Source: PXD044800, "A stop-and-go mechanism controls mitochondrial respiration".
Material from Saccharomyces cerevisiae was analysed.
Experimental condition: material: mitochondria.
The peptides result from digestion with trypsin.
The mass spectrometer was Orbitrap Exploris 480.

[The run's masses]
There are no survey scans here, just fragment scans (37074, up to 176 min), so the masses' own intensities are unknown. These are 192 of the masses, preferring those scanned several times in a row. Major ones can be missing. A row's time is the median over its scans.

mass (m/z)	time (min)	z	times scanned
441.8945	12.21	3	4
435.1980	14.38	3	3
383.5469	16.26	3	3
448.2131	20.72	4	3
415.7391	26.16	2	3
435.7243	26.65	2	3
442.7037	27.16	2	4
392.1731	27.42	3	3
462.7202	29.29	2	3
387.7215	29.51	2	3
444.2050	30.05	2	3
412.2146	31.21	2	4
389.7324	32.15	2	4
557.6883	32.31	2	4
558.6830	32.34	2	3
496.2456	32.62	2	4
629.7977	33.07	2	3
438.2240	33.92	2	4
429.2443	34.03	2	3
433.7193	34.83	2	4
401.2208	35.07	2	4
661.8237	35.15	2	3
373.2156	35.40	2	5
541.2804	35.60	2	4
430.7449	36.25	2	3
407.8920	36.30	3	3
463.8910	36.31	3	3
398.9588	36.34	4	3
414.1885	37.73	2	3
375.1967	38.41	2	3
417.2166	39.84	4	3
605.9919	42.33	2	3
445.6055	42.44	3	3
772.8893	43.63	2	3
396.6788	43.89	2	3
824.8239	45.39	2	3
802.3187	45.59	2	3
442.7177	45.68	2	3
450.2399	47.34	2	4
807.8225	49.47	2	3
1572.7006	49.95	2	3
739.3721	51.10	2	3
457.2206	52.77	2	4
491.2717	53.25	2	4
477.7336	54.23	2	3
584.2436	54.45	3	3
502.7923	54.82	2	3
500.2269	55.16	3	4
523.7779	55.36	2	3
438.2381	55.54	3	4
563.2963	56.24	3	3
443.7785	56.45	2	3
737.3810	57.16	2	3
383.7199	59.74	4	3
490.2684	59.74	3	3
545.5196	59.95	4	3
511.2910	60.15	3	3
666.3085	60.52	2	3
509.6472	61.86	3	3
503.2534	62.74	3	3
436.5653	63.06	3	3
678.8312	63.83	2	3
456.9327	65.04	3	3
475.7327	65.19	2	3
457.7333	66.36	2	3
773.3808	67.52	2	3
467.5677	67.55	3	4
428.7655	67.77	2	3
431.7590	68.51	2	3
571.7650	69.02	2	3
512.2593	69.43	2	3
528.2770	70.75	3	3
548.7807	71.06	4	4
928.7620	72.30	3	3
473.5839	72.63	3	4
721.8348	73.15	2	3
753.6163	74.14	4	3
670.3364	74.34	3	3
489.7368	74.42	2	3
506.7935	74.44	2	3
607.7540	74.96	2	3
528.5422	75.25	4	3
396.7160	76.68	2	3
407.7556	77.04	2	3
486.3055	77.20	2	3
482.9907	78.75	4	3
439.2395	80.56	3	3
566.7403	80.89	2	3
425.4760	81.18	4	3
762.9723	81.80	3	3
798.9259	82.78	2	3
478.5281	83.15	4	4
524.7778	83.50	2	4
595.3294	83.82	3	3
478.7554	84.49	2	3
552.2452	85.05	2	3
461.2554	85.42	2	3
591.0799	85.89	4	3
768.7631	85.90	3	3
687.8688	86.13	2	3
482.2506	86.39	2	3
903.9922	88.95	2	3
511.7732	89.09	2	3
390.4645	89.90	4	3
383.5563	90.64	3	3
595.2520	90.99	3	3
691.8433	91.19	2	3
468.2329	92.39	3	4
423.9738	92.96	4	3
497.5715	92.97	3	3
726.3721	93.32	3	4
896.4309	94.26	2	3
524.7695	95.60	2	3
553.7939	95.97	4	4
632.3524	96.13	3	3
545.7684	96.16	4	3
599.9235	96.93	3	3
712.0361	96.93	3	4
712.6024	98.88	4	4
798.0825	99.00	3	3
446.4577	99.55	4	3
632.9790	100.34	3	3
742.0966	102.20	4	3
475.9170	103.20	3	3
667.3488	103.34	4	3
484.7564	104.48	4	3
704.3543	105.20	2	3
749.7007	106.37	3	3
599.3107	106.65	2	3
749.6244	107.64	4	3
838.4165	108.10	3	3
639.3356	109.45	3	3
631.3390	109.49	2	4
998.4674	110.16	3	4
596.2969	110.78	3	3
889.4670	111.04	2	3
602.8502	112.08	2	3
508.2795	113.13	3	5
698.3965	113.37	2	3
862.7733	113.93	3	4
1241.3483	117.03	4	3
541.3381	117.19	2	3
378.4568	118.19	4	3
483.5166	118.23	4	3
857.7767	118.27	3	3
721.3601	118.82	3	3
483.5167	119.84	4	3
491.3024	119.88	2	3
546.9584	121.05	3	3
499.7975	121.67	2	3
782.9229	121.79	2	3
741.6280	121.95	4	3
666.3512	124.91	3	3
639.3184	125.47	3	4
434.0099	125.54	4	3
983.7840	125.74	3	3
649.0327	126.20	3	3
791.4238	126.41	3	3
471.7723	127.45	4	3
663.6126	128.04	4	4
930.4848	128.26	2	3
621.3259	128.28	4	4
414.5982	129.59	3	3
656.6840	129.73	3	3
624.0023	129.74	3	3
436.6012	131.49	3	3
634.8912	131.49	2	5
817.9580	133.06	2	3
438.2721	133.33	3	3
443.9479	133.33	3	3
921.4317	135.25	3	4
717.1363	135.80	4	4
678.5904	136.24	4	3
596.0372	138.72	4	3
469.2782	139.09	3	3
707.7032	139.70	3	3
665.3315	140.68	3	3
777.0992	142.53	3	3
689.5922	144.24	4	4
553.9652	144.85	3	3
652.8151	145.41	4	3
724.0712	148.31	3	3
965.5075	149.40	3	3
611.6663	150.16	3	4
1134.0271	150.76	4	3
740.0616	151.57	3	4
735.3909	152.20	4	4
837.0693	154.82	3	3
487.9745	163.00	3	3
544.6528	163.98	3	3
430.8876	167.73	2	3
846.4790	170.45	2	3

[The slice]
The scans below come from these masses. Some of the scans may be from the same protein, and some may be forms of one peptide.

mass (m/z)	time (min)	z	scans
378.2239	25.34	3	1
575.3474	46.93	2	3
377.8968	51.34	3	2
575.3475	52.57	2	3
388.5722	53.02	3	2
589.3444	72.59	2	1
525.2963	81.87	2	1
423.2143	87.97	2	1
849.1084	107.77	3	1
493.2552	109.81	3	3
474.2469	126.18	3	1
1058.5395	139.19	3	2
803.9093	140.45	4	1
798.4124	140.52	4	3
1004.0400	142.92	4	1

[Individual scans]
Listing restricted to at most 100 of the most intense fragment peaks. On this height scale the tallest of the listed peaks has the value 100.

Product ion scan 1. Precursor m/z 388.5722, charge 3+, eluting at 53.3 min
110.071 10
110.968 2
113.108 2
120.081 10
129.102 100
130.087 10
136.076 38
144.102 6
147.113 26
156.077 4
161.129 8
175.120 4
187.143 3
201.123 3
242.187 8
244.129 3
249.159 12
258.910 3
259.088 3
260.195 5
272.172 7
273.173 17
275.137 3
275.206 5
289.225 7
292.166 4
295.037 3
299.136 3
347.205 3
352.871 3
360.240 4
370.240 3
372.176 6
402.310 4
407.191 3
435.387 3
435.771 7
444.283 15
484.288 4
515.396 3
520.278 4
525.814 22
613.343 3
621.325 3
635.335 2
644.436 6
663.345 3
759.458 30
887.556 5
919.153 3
Assignments: 147.113 is y1+, 289.225 is y2+, 402.310 is y3+, 515.396 is y4+, 644.436 is y5+, 759.458 is y6+, 887.556 is y7+, 444.283 is y7++, 525.814 is y8++, 520.278 is b4+, 129.102 is y1-H2O+, 130.087 is y1-NH3+, 435.771 is y7-NH3++, 249.159 is a2+, 244.129 is internal KD, 292.166 is internal YK, 407.191 is internal YKD, 136.076 is imm Y
Best match: LYKDEIIK(me)K
ID confidence: 80%
Not ruled out: LYKDE(me)IIKK (10%)
Same sequence; the site is what is uncertain.
Source protein: Dihydrolipoyllysine-residue succinyltransferase component of 2-oxoglutarate dehydrogenase complex, mitochondrial (KGD2, P19262)

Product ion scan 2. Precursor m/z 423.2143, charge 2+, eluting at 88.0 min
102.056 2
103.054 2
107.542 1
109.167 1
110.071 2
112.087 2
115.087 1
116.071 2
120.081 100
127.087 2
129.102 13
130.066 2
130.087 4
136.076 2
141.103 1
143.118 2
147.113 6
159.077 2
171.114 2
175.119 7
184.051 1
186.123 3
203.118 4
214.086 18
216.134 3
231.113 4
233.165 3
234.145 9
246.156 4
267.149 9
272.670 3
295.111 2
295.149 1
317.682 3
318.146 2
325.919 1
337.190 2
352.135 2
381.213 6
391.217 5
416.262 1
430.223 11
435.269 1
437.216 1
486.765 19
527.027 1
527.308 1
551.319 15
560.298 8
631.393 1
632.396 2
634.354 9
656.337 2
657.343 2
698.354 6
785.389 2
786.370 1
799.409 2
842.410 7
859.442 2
Assignments: 147.113 is y1+, 234.145 is y2+, 381.213 is y3+, 551.319 is y5+, 698.354 is y6+, 295.111 is b2+, 352.135 is b3+, 129.102 is y1-H2O+, 130.087 is y1-NH3+, 216.134 is y2-H2O+, 634.354 is y6-CH4SO+, 231.113 is b2-CH4SO+, 391.217 is precursor-CH4SO++, 143.118 is internal GL-CO, 171.114 is internal GL, 318.146 is internal M(ox)GL, 120.081 is imm F
Best match: FM(ox)GLFSK
ID confidence: 99%
Source protein: Dihydrolipoyllysine-residue succinyltransferase component of 2-oxoglutarate dehydrogenase complex, mitochondrial (KGD2, P19262)

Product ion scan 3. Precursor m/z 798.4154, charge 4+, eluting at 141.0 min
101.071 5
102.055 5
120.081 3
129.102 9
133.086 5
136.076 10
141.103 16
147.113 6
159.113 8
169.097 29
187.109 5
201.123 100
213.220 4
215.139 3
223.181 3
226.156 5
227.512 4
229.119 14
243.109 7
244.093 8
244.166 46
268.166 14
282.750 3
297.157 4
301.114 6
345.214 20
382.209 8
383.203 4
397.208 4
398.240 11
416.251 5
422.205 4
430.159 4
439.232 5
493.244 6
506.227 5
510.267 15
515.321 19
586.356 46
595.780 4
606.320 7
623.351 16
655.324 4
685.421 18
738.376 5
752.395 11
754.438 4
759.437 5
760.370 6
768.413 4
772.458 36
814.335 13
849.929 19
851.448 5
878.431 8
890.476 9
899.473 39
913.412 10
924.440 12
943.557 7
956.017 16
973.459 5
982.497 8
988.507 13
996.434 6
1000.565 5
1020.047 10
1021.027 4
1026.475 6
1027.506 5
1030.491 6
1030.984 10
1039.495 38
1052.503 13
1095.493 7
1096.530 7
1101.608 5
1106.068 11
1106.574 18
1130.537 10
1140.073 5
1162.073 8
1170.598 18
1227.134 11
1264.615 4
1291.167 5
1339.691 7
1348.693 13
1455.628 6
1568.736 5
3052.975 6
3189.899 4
Assignments: 147.113 is y1+, 244.166 is y2+, 345.214 is y3+, 416.251 is y4+, 515.321 is y5+, 586.356 is y6+, 685.421 is y7+, 772.458 is y8+, 1000.565 is y10+, 1101.608 is y11+, 768.413 is y14++, 849.929 is y15++, 899.473 is y16++, 956.017 is y17++, 1020.047 is y18++, 1106.068 is y20++, 1170.598 is y21++, 1227.134 is y22++, 1291.167 is y24++, 229.119 is b2+, 397.208 is b4+, 738.376 is b8+, 129.102 is y1-H2O+, 226.156 is y2-H2O+, 398.240 is y4-H2O+, 754.438 is y8-H2O+, 890.476 is y16-H2O++, 1162.073 is y21-NH3++, 201.123 is a2+, 141.103 is internal PA-CO, 159.113 is internal SV-CO, 169.097 is internal PA, 187.109 is internal SV, 243.109 is internal NGA, 244.093 is internal DQ, 268.166 is internal PAV, 301.114 is internal GDQ, 382.209 is internal PAVN, 430.159 is internal EGDQ, 439.232 is internal PAVNG, 510.267 is internal PAVNGA, 101.071 is imm Q, 102.055 is imm E, 136.076 is imm Y, 1106.574 is y20++ isotope
Best match: DIPAVNGAIEGDQIVYRDYTDISVAVATPK
ID confidence: 99%
Source protein: Dihydrolipoyllysine-residue succinyltransferase component of 2-oxoglutarate dehydrogenase complex, mitochondrial (KGD2, P19262)

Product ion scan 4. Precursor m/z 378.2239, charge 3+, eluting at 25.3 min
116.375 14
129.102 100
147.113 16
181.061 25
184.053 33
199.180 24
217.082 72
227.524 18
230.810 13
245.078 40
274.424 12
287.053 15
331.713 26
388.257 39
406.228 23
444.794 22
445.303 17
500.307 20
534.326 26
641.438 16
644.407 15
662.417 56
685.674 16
Assignments: 147.113 is y1+, 406.228 is y4+, 534.326 is y5+, 662.417 is y6+, 331.713 is y6++, 388.257 is y7++, 444.794 is y8++, 245.078 is b2+, 129.102 is y1-H2O+, 644.407 is y6-H2O+, 500.307 is y9-H2O++, 217.082 is a2+
Best match: DEIIKKTGTK
ID confidence: 99%
Source protein: Dihydrolipoyllysine-residue succinyltransferase component of 2-oxoglutarate dehydrogenase complex, mitochondrial (KGD2, P19262)

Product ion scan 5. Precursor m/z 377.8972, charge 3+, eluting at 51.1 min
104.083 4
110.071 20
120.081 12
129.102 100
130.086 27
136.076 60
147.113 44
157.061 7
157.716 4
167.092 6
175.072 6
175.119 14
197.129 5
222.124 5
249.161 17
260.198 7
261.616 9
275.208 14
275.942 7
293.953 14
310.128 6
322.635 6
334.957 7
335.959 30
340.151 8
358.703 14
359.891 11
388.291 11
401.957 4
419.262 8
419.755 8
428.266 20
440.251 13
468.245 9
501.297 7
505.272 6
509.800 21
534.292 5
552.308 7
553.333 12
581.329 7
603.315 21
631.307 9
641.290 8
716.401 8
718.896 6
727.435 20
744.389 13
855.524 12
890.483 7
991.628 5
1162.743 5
Assignments: 147.113 is y1+, 275.208 is y2+, 388.291 is y3+, 727.435 is y6+, 855.524 is y7+, 428.266 is y7++, 509.800 is y8++, 631.307 is b5+, 744.389 is b6+, 129.102 is y1-H2O+, 130.086 is y1-NH3+, 419.262 is y7-H2O++, 419.755 is y7-NH3++, 249.161 is a2+, 603.315 is a5+, 340.151 is internal D(-h2o)EI, 468.245 is internal KD(-h2o)EI, 136.076 is imm Y
Best match: LYKD(-h2o)EIIKK
ID confidence: 60%
Not ruled out: LYKDE(-h2o)IIKK (30%)
Same sequence; the site is what is uncertain.
Source protein: Dihydrolipoyllysine-residue succinyltransferase component of 2-oxoglutarate dehydrogenase complex, mitochondrial (KGD2, P19262)

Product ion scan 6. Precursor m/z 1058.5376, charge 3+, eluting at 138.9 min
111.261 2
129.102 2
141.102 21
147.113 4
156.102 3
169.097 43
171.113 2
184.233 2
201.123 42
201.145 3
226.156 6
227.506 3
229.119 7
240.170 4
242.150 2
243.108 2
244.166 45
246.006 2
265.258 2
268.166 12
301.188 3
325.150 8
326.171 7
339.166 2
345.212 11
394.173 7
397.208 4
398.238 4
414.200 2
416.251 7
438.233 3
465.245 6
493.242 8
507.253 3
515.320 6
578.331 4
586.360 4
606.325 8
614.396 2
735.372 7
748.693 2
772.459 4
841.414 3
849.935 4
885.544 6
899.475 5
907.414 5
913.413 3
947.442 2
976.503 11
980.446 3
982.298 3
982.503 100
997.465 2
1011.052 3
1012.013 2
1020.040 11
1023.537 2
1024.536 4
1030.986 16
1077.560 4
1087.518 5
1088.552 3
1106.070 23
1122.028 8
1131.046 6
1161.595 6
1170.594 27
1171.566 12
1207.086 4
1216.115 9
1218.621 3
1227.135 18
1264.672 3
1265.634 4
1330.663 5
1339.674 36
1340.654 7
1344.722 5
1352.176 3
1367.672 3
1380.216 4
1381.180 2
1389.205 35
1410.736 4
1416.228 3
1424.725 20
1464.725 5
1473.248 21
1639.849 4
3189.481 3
Against scan 3, this peptide measures about 17.04 Da lighter. The peaks in common include scan 3's y6+, y8+, y15++, y16++, y18++, y20++, y21++ and y22++.
Assignments: 147.113 is y1+, 244.166 is y2+, 345.212 is y3+, 416.251 is y4+, 515.320 is y5+, 586.360 is y6+, 772.459 is y8+, 885.544 is y9+, 1264.672 is y12+, 849.935 is y15++, 899.475 is y16++, 1020.040 is y18++, 1077.560 is y19++, 1106.070 is y20++, 1170.594 is y21++, 1227.135 is y22++, 1339.674 is y25++, 1389.205 is y26++, 1424.725 is y27++, 1473.248 is y28++, 982.503 is y28+++, 229.119 is b2+, 326.171 is b3+, 397.208 is b4+, 1087.518 is b20++, 129.102 is y1-H2O+, 226.156 is y2-H2O+, 398.238 is y4-H2O+, 1161.595 is y21-H2O++, 1218.621 is y22-NH3++, 1330.663 is y25-H2O++, 1464.725 is y28-NH3++, 201.123 is a2+, 141.102 is internal PA-CO, 169.097 is internal PA, 171.113 is internal AV, 242.150 is internal QI, 268.166 is internal PAV, 325.150 is internal AVN(-nh3)G, 339.166 is internal N(-nh3)GAI, 414.200 is internal GDQI, 493.242 is internal PAVN(-nh3)GA
Best match: DIPAVN(-nh3)GAIEGDQIVYRDYTDISVAVATPK
ID confidence: 70%
Source protein: Dihydrolipoyllysine-residue succinyltransferase component of 2-oxoglutarate dehydrogenase complex, mitochondrial (KGD2, P19262), if the peptide is right

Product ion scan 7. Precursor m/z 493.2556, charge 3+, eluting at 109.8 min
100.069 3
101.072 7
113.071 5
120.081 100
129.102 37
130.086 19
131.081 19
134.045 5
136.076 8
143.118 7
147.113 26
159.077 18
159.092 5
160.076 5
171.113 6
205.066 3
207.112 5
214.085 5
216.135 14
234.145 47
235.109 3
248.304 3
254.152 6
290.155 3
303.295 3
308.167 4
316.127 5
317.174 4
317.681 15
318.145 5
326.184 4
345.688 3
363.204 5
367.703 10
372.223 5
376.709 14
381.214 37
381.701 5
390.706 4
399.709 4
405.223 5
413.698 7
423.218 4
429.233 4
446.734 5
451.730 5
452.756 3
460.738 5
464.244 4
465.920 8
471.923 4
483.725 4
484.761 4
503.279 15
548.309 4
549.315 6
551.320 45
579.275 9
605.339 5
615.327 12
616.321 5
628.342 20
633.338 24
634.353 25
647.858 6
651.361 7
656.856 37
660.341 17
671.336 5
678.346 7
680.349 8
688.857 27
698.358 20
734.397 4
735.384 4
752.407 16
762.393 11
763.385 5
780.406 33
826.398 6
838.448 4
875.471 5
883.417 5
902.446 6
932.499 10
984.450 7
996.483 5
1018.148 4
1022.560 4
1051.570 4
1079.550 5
Assignments: 147.113 is y1+, 234.145 is y2+, 381.214 is y3+, 551.320 is y5+, 660.341 is y11++, 688.857 is y12++, 159.077 is b2+, 129.102 is y1-H2O+, 130.086 is y1-NH3+, 216.135 is y2-H2O+, 363.204 is y3-H2O+, 680.349 is y12-NH3++, 483.725 is b9-H2O++, 131.081 is a2+, 143.118 is internal GL-CO, 171.113 is internal GL, 207.112 is internal FS-CO, 235.109 is internal FS, 120.081 is imm F
Best match: TGTK(cam)FGFMGLFSK
ID confidence: 50%
Not ruled out: TGTKFGFM(cam)GLFSK (20%)
Same sequence; the site is what is uncertain.
Source protein: Dihydrolipoyllysine-residue succinyltransferase component of 2-oxoglutarate dehydrogenase complex, mitochondrial (KGD2, P19262), if the peptide is right

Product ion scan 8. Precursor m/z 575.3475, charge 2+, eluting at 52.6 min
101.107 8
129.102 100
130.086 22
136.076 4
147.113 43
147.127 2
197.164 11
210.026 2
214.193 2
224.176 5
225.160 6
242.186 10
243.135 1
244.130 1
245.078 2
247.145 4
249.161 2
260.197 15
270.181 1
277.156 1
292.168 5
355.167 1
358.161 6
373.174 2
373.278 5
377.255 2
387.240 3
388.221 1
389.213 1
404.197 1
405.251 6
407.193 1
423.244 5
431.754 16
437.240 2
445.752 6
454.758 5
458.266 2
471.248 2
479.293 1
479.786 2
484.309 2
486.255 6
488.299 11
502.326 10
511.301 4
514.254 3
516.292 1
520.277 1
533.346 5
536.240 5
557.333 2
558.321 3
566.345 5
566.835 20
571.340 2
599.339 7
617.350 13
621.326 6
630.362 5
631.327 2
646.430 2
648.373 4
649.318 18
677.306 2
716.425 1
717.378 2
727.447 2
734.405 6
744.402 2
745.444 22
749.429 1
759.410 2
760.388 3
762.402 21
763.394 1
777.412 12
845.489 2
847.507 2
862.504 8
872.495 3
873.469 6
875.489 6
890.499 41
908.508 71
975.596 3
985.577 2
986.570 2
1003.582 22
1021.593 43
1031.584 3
Assignments: 147.113 is y1+, 260.197 is y2+, 373.278 is y3+, 502.326 is y4+, 617.350 is y5+, 745.444 is y6+, 908.508 is y7+, 454.758 is y7++, 1021.593 is y8+, 511.301 is y8++, 242.186 is b2+, 405.251 is b3+, 533.346 is b4+, 648.373 is b5+, 777.412 is b6+, 389.213 is b6++, 890.499 is b7+, 445.752 is b7++, 1003.582 is b8+, 129.102 is y1-H2O+, 130.086 is y1-NH3+, 484.309 is y4-H2O+, 599.339 is y5-H2O+, 224.176 is b2-H2O+, 225.160 is b2-NH3+, 387.240 is b3-H2O+, 388.221 is b3-NH3+, 630.362 is b5-H2O+, 759.410 is b6-H2O+, 760.388 is b6-NH3+, 872.495 is b7-H2O+, 873.469 is b7-NH3+, 437.240 is b7-NH3++, 985.577 is b8-H2O+, 101.107 is a1+, 214.193 is a2+, 377.255 is a3+, 862.504 is a7+, 566.345 is precursor-H2O++, 566.835 is precursor-NH3++, 243.135 is internal EI, 244.130 is internal KD, 245.078 is internal DE, 249.161 is internal LY-CO, 277.156 is internal LY, 358.161 is internal DEI, 373.174 is internal KDE, 407.193 is internal YKD, 471.248 is internal DEII, 486.255 is internal KDEI, 520.277 is internal LYKD, 136.076 is imm Y
Best match: KLYKDEIIK
ID confidence: 99%
Source protein: Dihydrolipoyllysine-residue succinyltransferase component of 2-oxoglutarate dehydrogenase complex, mitochondrial (KGD2, P19262)

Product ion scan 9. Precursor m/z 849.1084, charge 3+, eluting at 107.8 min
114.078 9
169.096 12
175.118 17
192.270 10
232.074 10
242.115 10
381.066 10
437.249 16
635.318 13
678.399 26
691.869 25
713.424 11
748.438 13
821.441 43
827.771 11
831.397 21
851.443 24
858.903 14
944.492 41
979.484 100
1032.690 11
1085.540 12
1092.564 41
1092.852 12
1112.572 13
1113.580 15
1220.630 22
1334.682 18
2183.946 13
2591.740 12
Assignments: 175.118 is y1+, 437.249 is y3+, 678.399 is y5+, 979.484 is y8+, 1092.564 is y9+, 1220.630 is y11+, 1334.682 is y12+, 232.074 is b2+, 831.397 is b8+, 944.492 is b9+, 1112.572 is b11+, 691.869 is b14++, 169.096 is internal PA, 1113.580 is b11+ isotope
Best match: AC(cam)TLAAKDIPAVNGAIEGDQIVYR
ID confidence: 99%
Source protein: Dihydrolipoyllysine-residue succinyltransferase component of 2-oxoglutarate dehydrogenase complex, mitochondrial (KGD2, P19262)

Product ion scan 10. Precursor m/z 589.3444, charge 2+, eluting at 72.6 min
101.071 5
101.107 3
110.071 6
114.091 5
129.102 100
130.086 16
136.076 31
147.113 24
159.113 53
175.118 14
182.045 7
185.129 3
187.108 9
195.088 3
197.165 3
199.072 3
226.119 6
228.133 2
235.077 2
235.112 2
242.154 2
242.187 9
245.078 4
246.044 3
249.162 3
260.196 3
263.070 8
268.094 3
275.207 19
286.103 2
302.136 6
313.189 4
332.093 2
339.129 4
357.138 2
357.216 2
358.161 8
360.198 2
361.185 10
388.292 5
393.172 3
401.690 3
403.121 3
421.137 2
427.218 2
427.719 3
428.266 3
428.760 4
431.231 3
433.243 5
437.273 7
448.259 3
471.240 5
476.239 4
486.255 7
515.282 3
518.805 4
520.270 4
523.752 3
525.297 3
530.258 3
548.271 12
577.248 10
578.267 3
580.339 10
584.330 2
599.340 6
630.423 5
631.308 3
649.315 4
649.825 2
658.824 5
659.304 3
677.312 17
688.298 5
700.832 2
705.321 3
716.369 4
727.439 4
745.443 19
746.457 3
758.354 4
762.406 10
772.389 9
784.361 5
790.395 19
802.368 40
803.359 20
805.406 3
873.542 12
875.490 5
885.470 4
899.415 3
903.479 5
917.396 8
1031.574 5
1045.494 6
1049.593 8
Assignments: 147.113 is y1+, 275.207 is y2+, 388.292 is y3+, 630.423 is y5+, 745.443 is y6+, 873.542 is y7+, 437.273 is y7++, 518.805 is y8++, 433.243 is b3+, 548.271 is b4+, 677.312 is b5+, 790.395 is b6+, 903.479 is b7+, 1031.574 is b8+, 129.102 is y1-H2O+, 130.086 is y1-NH3+, 727.439 is y6-H2O+, 428.266 is y7-H2O++, 428.760 is y7-NH3++, 530.258 is b4-H2O+, 659.304 is b5-H2O+, 772.389 is b6-H2O+, 885.470 is b7-H2O+, 114.091 is a1+, 649.315 is a5+, 762.406 is a6+, 875.490 is a7+, 580.339 is precursor-H2O++, 358.161 is internal DEI, 486.255 is internal KDEI, 101.107 is imm K, 136.076 is imm Y
Best match: (fo)-LYKDEIIKK
ID confidence: 85%
Source protein: Dihydrolipoyllysine-residue succinyltransferase component of 2-oxoglutarate dehydrogenase complex, mitochondrial (KGD2, P19262)

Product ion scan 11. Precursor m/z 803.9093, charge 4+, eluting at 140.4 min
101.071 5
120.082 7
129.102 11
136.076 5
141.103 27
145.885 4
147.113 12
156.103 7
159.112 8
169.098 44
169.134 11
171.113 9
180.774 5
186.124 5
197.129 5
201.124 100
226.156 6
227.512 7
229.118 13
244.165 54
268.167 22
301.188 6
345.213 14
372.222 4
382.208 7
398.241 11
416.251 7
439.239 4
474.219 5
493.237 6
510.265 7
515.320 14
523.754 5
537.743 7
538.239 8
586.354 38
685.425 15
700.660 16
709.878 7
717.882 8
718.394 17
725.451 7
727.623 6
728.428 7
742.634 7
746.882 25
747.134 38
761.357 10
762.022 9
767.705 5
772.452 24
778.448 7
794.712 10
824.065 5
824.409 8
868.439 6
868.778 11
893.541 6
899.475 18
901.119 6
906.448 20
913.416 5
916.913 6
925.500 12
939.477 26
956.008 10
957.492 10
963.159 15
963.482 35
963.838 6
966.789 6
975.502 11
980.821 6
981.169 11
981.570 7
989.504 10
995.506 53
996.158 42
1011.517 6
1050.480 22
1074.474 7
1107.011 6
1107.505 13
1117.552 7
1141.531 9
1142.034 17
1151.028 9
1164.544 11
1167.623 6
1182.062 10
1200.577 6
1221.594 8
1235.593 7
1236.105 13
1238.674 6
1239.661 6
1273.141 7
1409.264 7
Compared with scan 3, the neutral mass is about 21.98 Da heavier. Shared peaks include scan 3's y3+, y4+, y5+, y6+, y7+, y8+, y16++ and y17++.
Assignments: 147.113 is y1+, 244.165 is y2+, 345.213 is y3+, 416.251 is y4+, 515.320 is y5+, 586.354 is y6+, 685.425 is y7+, 772.452 is y8+, 899.475 is y16++, 956.008 is y17++, 868.439 is y24+++, 906.448 is y25+++, 939.477 is y26+++, 963.159 is y27+++, 995.506 is y28+++, 746.882 is y28++++, 229.118 is b2+, 1164.544 is b21++, 129.102 is y1-H2O+, 226.156 is y2-H2O+, 398.241 is y4-H2O+, 201.124 is a2+, 268.167 is internal PAV, 382.208 is internal PAVN, 510.265 is internal PAVNGA, 101.071 is imm Q, 136.076 is imm Y, 747.134 is y28++++ isotope, 868.778 is y24+++ isotope
Best match: DIPAVNGAIEGDQIVYRDYTDISVAVATPK + a sodium ion in place of a proton (+21.982 Da) (site open)
ID confidence: 90%
Source protein: Dihydrolipoyllysine-residue succinyltransferase component of 2-oxoglutarate dehydrogenase complex, mitochondrial (KGD2, P19262)

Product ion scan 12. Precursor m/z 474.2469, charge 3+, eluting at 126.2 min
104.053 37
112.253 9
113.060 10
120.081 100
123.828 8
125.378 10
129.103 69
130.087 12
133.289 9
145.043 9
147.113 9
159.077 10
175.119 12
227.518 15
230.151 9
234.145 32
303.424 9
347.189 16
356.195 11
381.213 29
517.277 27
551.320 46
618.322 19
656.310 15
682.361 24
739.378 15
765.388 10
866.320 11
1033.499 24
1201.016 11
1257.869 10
Compared with scan 2, the neutral mass is about 575.30 Da heavier. Shared peaks include scan 2's y1+, y2+, y3+ and y5+.
Assignments: 147.113 is y1+, 234.145 is y2+, 381.213 is y3+, 551.320 is y5+, 682.361 is y6+, 159.077 is b2+, 739.378 is b7+, 129.103 is y1-H2O+, 130.087 is y1-NH3+, 517.277 is b5-H2O+, 230.151 is internal TK, 104.053 is imm M, 120.081 is imm F
Best match: TGTKFGFMGLFSK
ID confidence: 99%
Source protein: Dihydrolipoyllysine-residue succinyltransferase component of 2-oxoglutarate dehydrogenase complex, mitochondrial (KGD2, P19262)

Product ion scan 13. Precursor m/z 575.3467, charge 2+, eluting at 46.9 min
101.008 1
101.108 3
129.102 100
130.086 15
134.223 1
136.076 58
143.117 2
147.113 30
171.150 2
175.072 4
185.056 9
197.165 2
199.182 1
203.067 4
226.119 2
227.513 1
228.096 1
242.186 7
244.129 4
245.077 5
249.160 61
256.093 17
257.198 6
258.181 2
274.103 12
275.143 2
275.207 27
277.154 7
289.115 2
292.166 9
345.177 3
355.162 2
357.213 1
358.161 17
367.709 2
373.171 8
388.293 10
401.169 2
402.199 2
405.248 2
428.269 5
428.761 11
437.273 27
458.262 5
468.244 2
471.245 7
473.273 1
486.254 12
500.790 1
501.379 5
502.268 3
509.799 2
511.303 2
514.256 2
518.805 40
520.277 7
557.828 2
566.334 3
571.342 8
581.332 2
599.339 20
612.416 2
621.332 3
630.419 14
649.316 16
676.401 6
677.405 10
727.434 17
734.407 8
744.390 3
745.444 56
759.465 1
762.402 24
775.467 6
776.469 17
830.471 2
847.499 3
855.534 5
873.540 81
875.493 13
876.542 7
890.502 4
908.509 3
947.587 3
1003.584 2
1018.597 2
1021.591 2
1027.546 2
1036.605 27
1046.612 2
Compared with scan 10, the neutral mass is about 28.00 Da lighter. Shared peaks include scan 10's y1+, y2+, y3+, y5+, y6+, y7+, y7++ and y8++. Shifted by that mass: that scan's b3+ to 405.248, b4+ to 520.277, b5+ to 649.316, b6+ to 762.402, b7+ to 875.493.
Assignments: 147.113 is y1+, 275.207 is y2+, 388.293 is y3+, 501.379 is y4+, 630.419 is y5+, 745.444 is y6+, 873.540 is y7+, 437.273 is y7++, 1036.605 is y8+, 518.805 is y8++, 277.154 is b2+, 405.248 is b3+, 520.277 is b4+, 649.316 is b5+, 762.402 is b6+, 875.493 is b7+, 1003.584 is b8+, 129.102 is y1-H2O+, 130.086 is y1-NH3+, 257.198 is y2-H2O+, 258.181 is y2-NH3+, 612.416 is y5-H2O+, 727.434 is y6-H2O+, 855.534 is y7-H2O+, 428.269 is y7-H2O++, 428.761 is y7-NH3++, 1018.597 is y8-H2O+, 509.799 is y8-H2O++, 502.268 is b4-H2O+, 744.390 is b6-H2O+, 249.160 is a2+, 734.407 is a6+, 566.334 is precursor-H2O++, 242.186 is internal IK, 244.129 is internal KD, 245.077 is internal DE, 292.166 is internal YK, 355.162 is internal KDE-H2O, 358.161 is internal DEI, 373.171 is internal KDE, 471.245 is internal DEII, 486.254 is internal KDEI, 101.108 is imm K, 136.076 is imm Y
Best match: LYKDEIIKK
ID confidence: 99%
Source protein: Dihydrolipoyllysine-residue succinyltransferase component of 2-oxoglutarate dehydrogenase complex, mitochondrial (KGD2, P19262)

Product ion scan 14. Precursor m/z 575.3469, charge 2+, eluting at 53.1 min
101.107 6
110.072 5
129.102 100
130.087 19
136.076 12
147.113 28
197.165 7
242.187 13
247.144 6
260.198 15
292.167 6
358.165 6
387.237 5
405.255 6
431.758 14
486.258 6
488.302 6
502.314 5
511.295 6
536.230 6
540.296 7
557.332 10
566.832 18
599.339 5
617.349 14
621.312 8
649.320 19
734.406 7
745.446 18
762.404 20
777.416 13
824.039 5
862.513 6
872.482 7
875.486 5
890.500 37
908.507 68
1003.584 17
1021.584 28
Same precursor as scan 8. Shared peaks include scan 8's b8+, y1+, y2+, y5+, y6+, y7+, y8+ and y8++.
Assignments: 147.113 is y1+, 260.198 is y2+, 617.349 is y5+, 745.446 is y6+, 908.507 is y7+, 1021.584 is y8+, 511.295 is y8++, 242.187 is b2+, 405.255 is b3+, 777.416 is b6+, 890.500 is b7+, 1003.584 is b8+, 129.102 is y1-H2O+, 130.087 is y1-NH3+, 599.339 is y5-H2O+, 387.237 is b3-H2O+, 872.482 is b7-H2O+, 101.107 is a1+, 566.832 is precursor-NH3++, 292.167 is internal YK, 486.258 is internal KDEI, 136.076 is imm Y
Best match: KLYKDEIIK
ID confidence: 99%
Source protein: Dihydrolipoyllysine-residue succinyltransferase component of 2-oxoglutarate dehydrogenase complex, mitochondrial (KGD2, P19262)

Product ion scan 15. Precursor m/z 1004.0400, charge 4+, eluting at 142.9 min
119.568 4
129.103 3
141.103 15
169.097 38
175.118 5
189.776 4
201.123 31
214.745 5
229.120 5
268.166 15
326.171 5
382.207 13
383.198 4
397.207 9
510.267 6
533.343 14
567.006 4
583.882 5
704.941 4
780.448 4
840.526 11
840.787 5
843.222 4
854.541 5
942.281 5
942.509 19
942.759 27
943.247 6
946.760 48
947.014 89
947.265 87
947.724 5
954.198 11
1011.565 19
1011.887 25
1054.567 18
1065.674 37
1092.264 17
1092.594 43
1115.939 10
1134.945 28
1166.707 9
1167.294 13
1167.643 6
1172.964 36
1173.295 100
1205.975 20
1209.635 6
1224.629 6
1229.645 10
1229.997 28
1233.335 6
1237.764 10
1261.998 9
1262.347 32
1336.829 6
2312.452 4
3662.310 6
Assignments: 175.118 is y1+, 840.526 is y8+, 1065.674 is y10+, 533.343 is y10++, 1166.707 is y11+, 1237.764 is y12+, 1336.829 is y13+, 840.787 is y23+++, 954.198 is y26+++, 1011.565 is y28+++, 1054.567 is y29+++, 1092.264 is y30+++, 1115.939 is y31+++, 1134.945 is y32+++, 1172.964 is y33+++, 1205.975 is y34+++, 1229.645 is y35+++, 1261.998 is y36+++, 946.760 is y36++++, 229.120 is b2+, 326.171 is b3+, 397.207 is b4+, 1092.594 is y21-NH3++, 201.123 is a2+, 268.166 is internal PAV, 382.207 is internal PAVN, 510.267 is internal PAVNGA, 947.014 is y36++++ isotope, 947.265 is y36++++ 2nd isotope, 1173.295 is y33+++ isotope
Best match: DIPAVNGAIEGDQIVYRDYTDISVAVATPKGLVTPVVR with an M+1 precursor
ID confidence: 65%
Not ruled out: DIPAVN(deam)GAIEGDQIVYRDYTDISVAVATPKGLVTPVVR (20%)
A deamidated peptide is hard to tell from a heavier isotope of the unmodified one.
Source protein: Dihydrolipoyllysine-residue succinyltransferase component of 2-oxoglutarate dehydrogenase complex, mitochondrial (KGD2, P19262)

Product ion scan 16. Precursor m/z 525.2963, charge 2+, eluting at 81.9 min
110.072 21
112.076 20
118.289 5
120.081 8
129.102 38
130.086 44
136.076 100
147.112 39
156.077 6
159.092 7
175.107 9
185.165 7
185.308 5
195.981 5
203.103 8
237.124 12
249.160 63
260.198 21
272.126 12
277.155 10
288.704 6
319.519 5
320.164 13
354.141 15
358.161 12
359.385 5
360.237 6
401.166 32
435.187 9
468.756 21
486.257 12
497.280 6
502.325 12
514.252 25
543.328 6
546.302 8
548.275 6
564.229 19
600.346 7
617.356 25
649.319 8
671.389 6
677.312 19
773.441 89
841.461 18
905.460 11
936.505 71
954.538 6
Relative to scan 10, the neutral mass is about 128.10 Da lighter. Recurring here: scan 10's b4+, b5+ and y1+. Moved by the same mass: scan 10's y3+ to 260.198 (y2+ here), y5+ to 502.325 (y4+ here), y6+ to 617.356 (y5+ here).
Assignments: 147.112 is y1+, 260.198 is y2+, 502.325 is y4+, 617.356 is y5+, 773.441 is y6+, 936.505 is y7+, 468.756 is y7++, 277.155 is b2+, 548.275 is b4+, 677.312 is b5+, 129.102 is y1-H2O+, 130.086 is y1-NH3+, 249.160 is a2+, 649.319 is a5+, 272.126 is internal K(fo)D, 320.164 is internal YK(fo), 358.161 is internal DEI, 401.166 is internal K(fo)DE, 435.187 is internal YK(fo)D, 514.252 is internal K(fo)DEI, 564.229 is internal YK(fo)DE, 136.076 is imm Y
Best match: LYK(fo)DEIIK
ID confidence: 90%
Source protein: Dihydrolipoyllysine-residue succinyltransferase component of 2-oxoglutarate dehydrogenase complex, mitochondrial (KGD2, P19262)

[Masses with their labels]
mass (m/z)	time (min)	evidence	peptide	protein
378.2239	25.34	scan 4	DEIIKKTGTK	KGD2
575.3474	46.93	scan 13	LYKDEIIKK	KGD2
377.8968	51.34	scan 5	LYKD(-h2o)EIIKK (site uncertain)	KGD2
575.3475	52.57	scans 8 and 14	KLYKDEIIK	KGD2
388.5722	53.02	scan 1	LYKDEIIK(me)K (site uncertain)	KGD2
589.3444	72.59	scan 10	(fo)-LYKDEIIKK	KGD2
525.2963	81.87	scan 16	LYK(fo)DEIIK	KGD2
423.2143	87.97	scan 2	FM(ox)GLFSK	KGD2
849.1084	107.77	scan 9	AC(cam)TLAAKDIPAVNGAIEGDQIVYR	KGD2
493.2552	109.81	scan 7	TGTK(cam)FGFMGLFSK (only a guess)	KGD2, if the peptide is right
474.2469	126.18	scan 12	TGTKFGFMGLFSK	KGD2
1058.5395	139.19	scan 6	DIPAVN(-nh3)GAIEGDQIVYRDYTDISVAVATPK (uncertain)	KGD2, if the peptide is right
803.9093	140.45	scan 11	DIPAVNGAIEGDQIVYRDYTDISVAVATPK with a sodium ion in place of a proton (+21.982 Da); the site is not settled	KGD2
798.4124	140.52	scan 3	DIPAVNGAIEGDQIVYRDYTDISVAVATPK	KGD2
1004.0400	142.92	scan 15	DIPAVNGAIEGDQIVYRDYTDISVAVATPKGLVTPVVR with an M+1 precursor (uncertain)	KGD2

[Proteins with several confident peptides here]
- Scans 1, 2, 3, 4, 5, 8, 9, 10, 11, 12, 13, 14, 15 and 16: 9 peptides of Dihydrolipoyllysine-residue succinyltransferase component of 2-oxoglutarate dehydrogenase complex, mitochondrial (KGD2, P19262). These scans cover residues 277-344 of its 463 residues. Scans 6 and 7 may belong here too.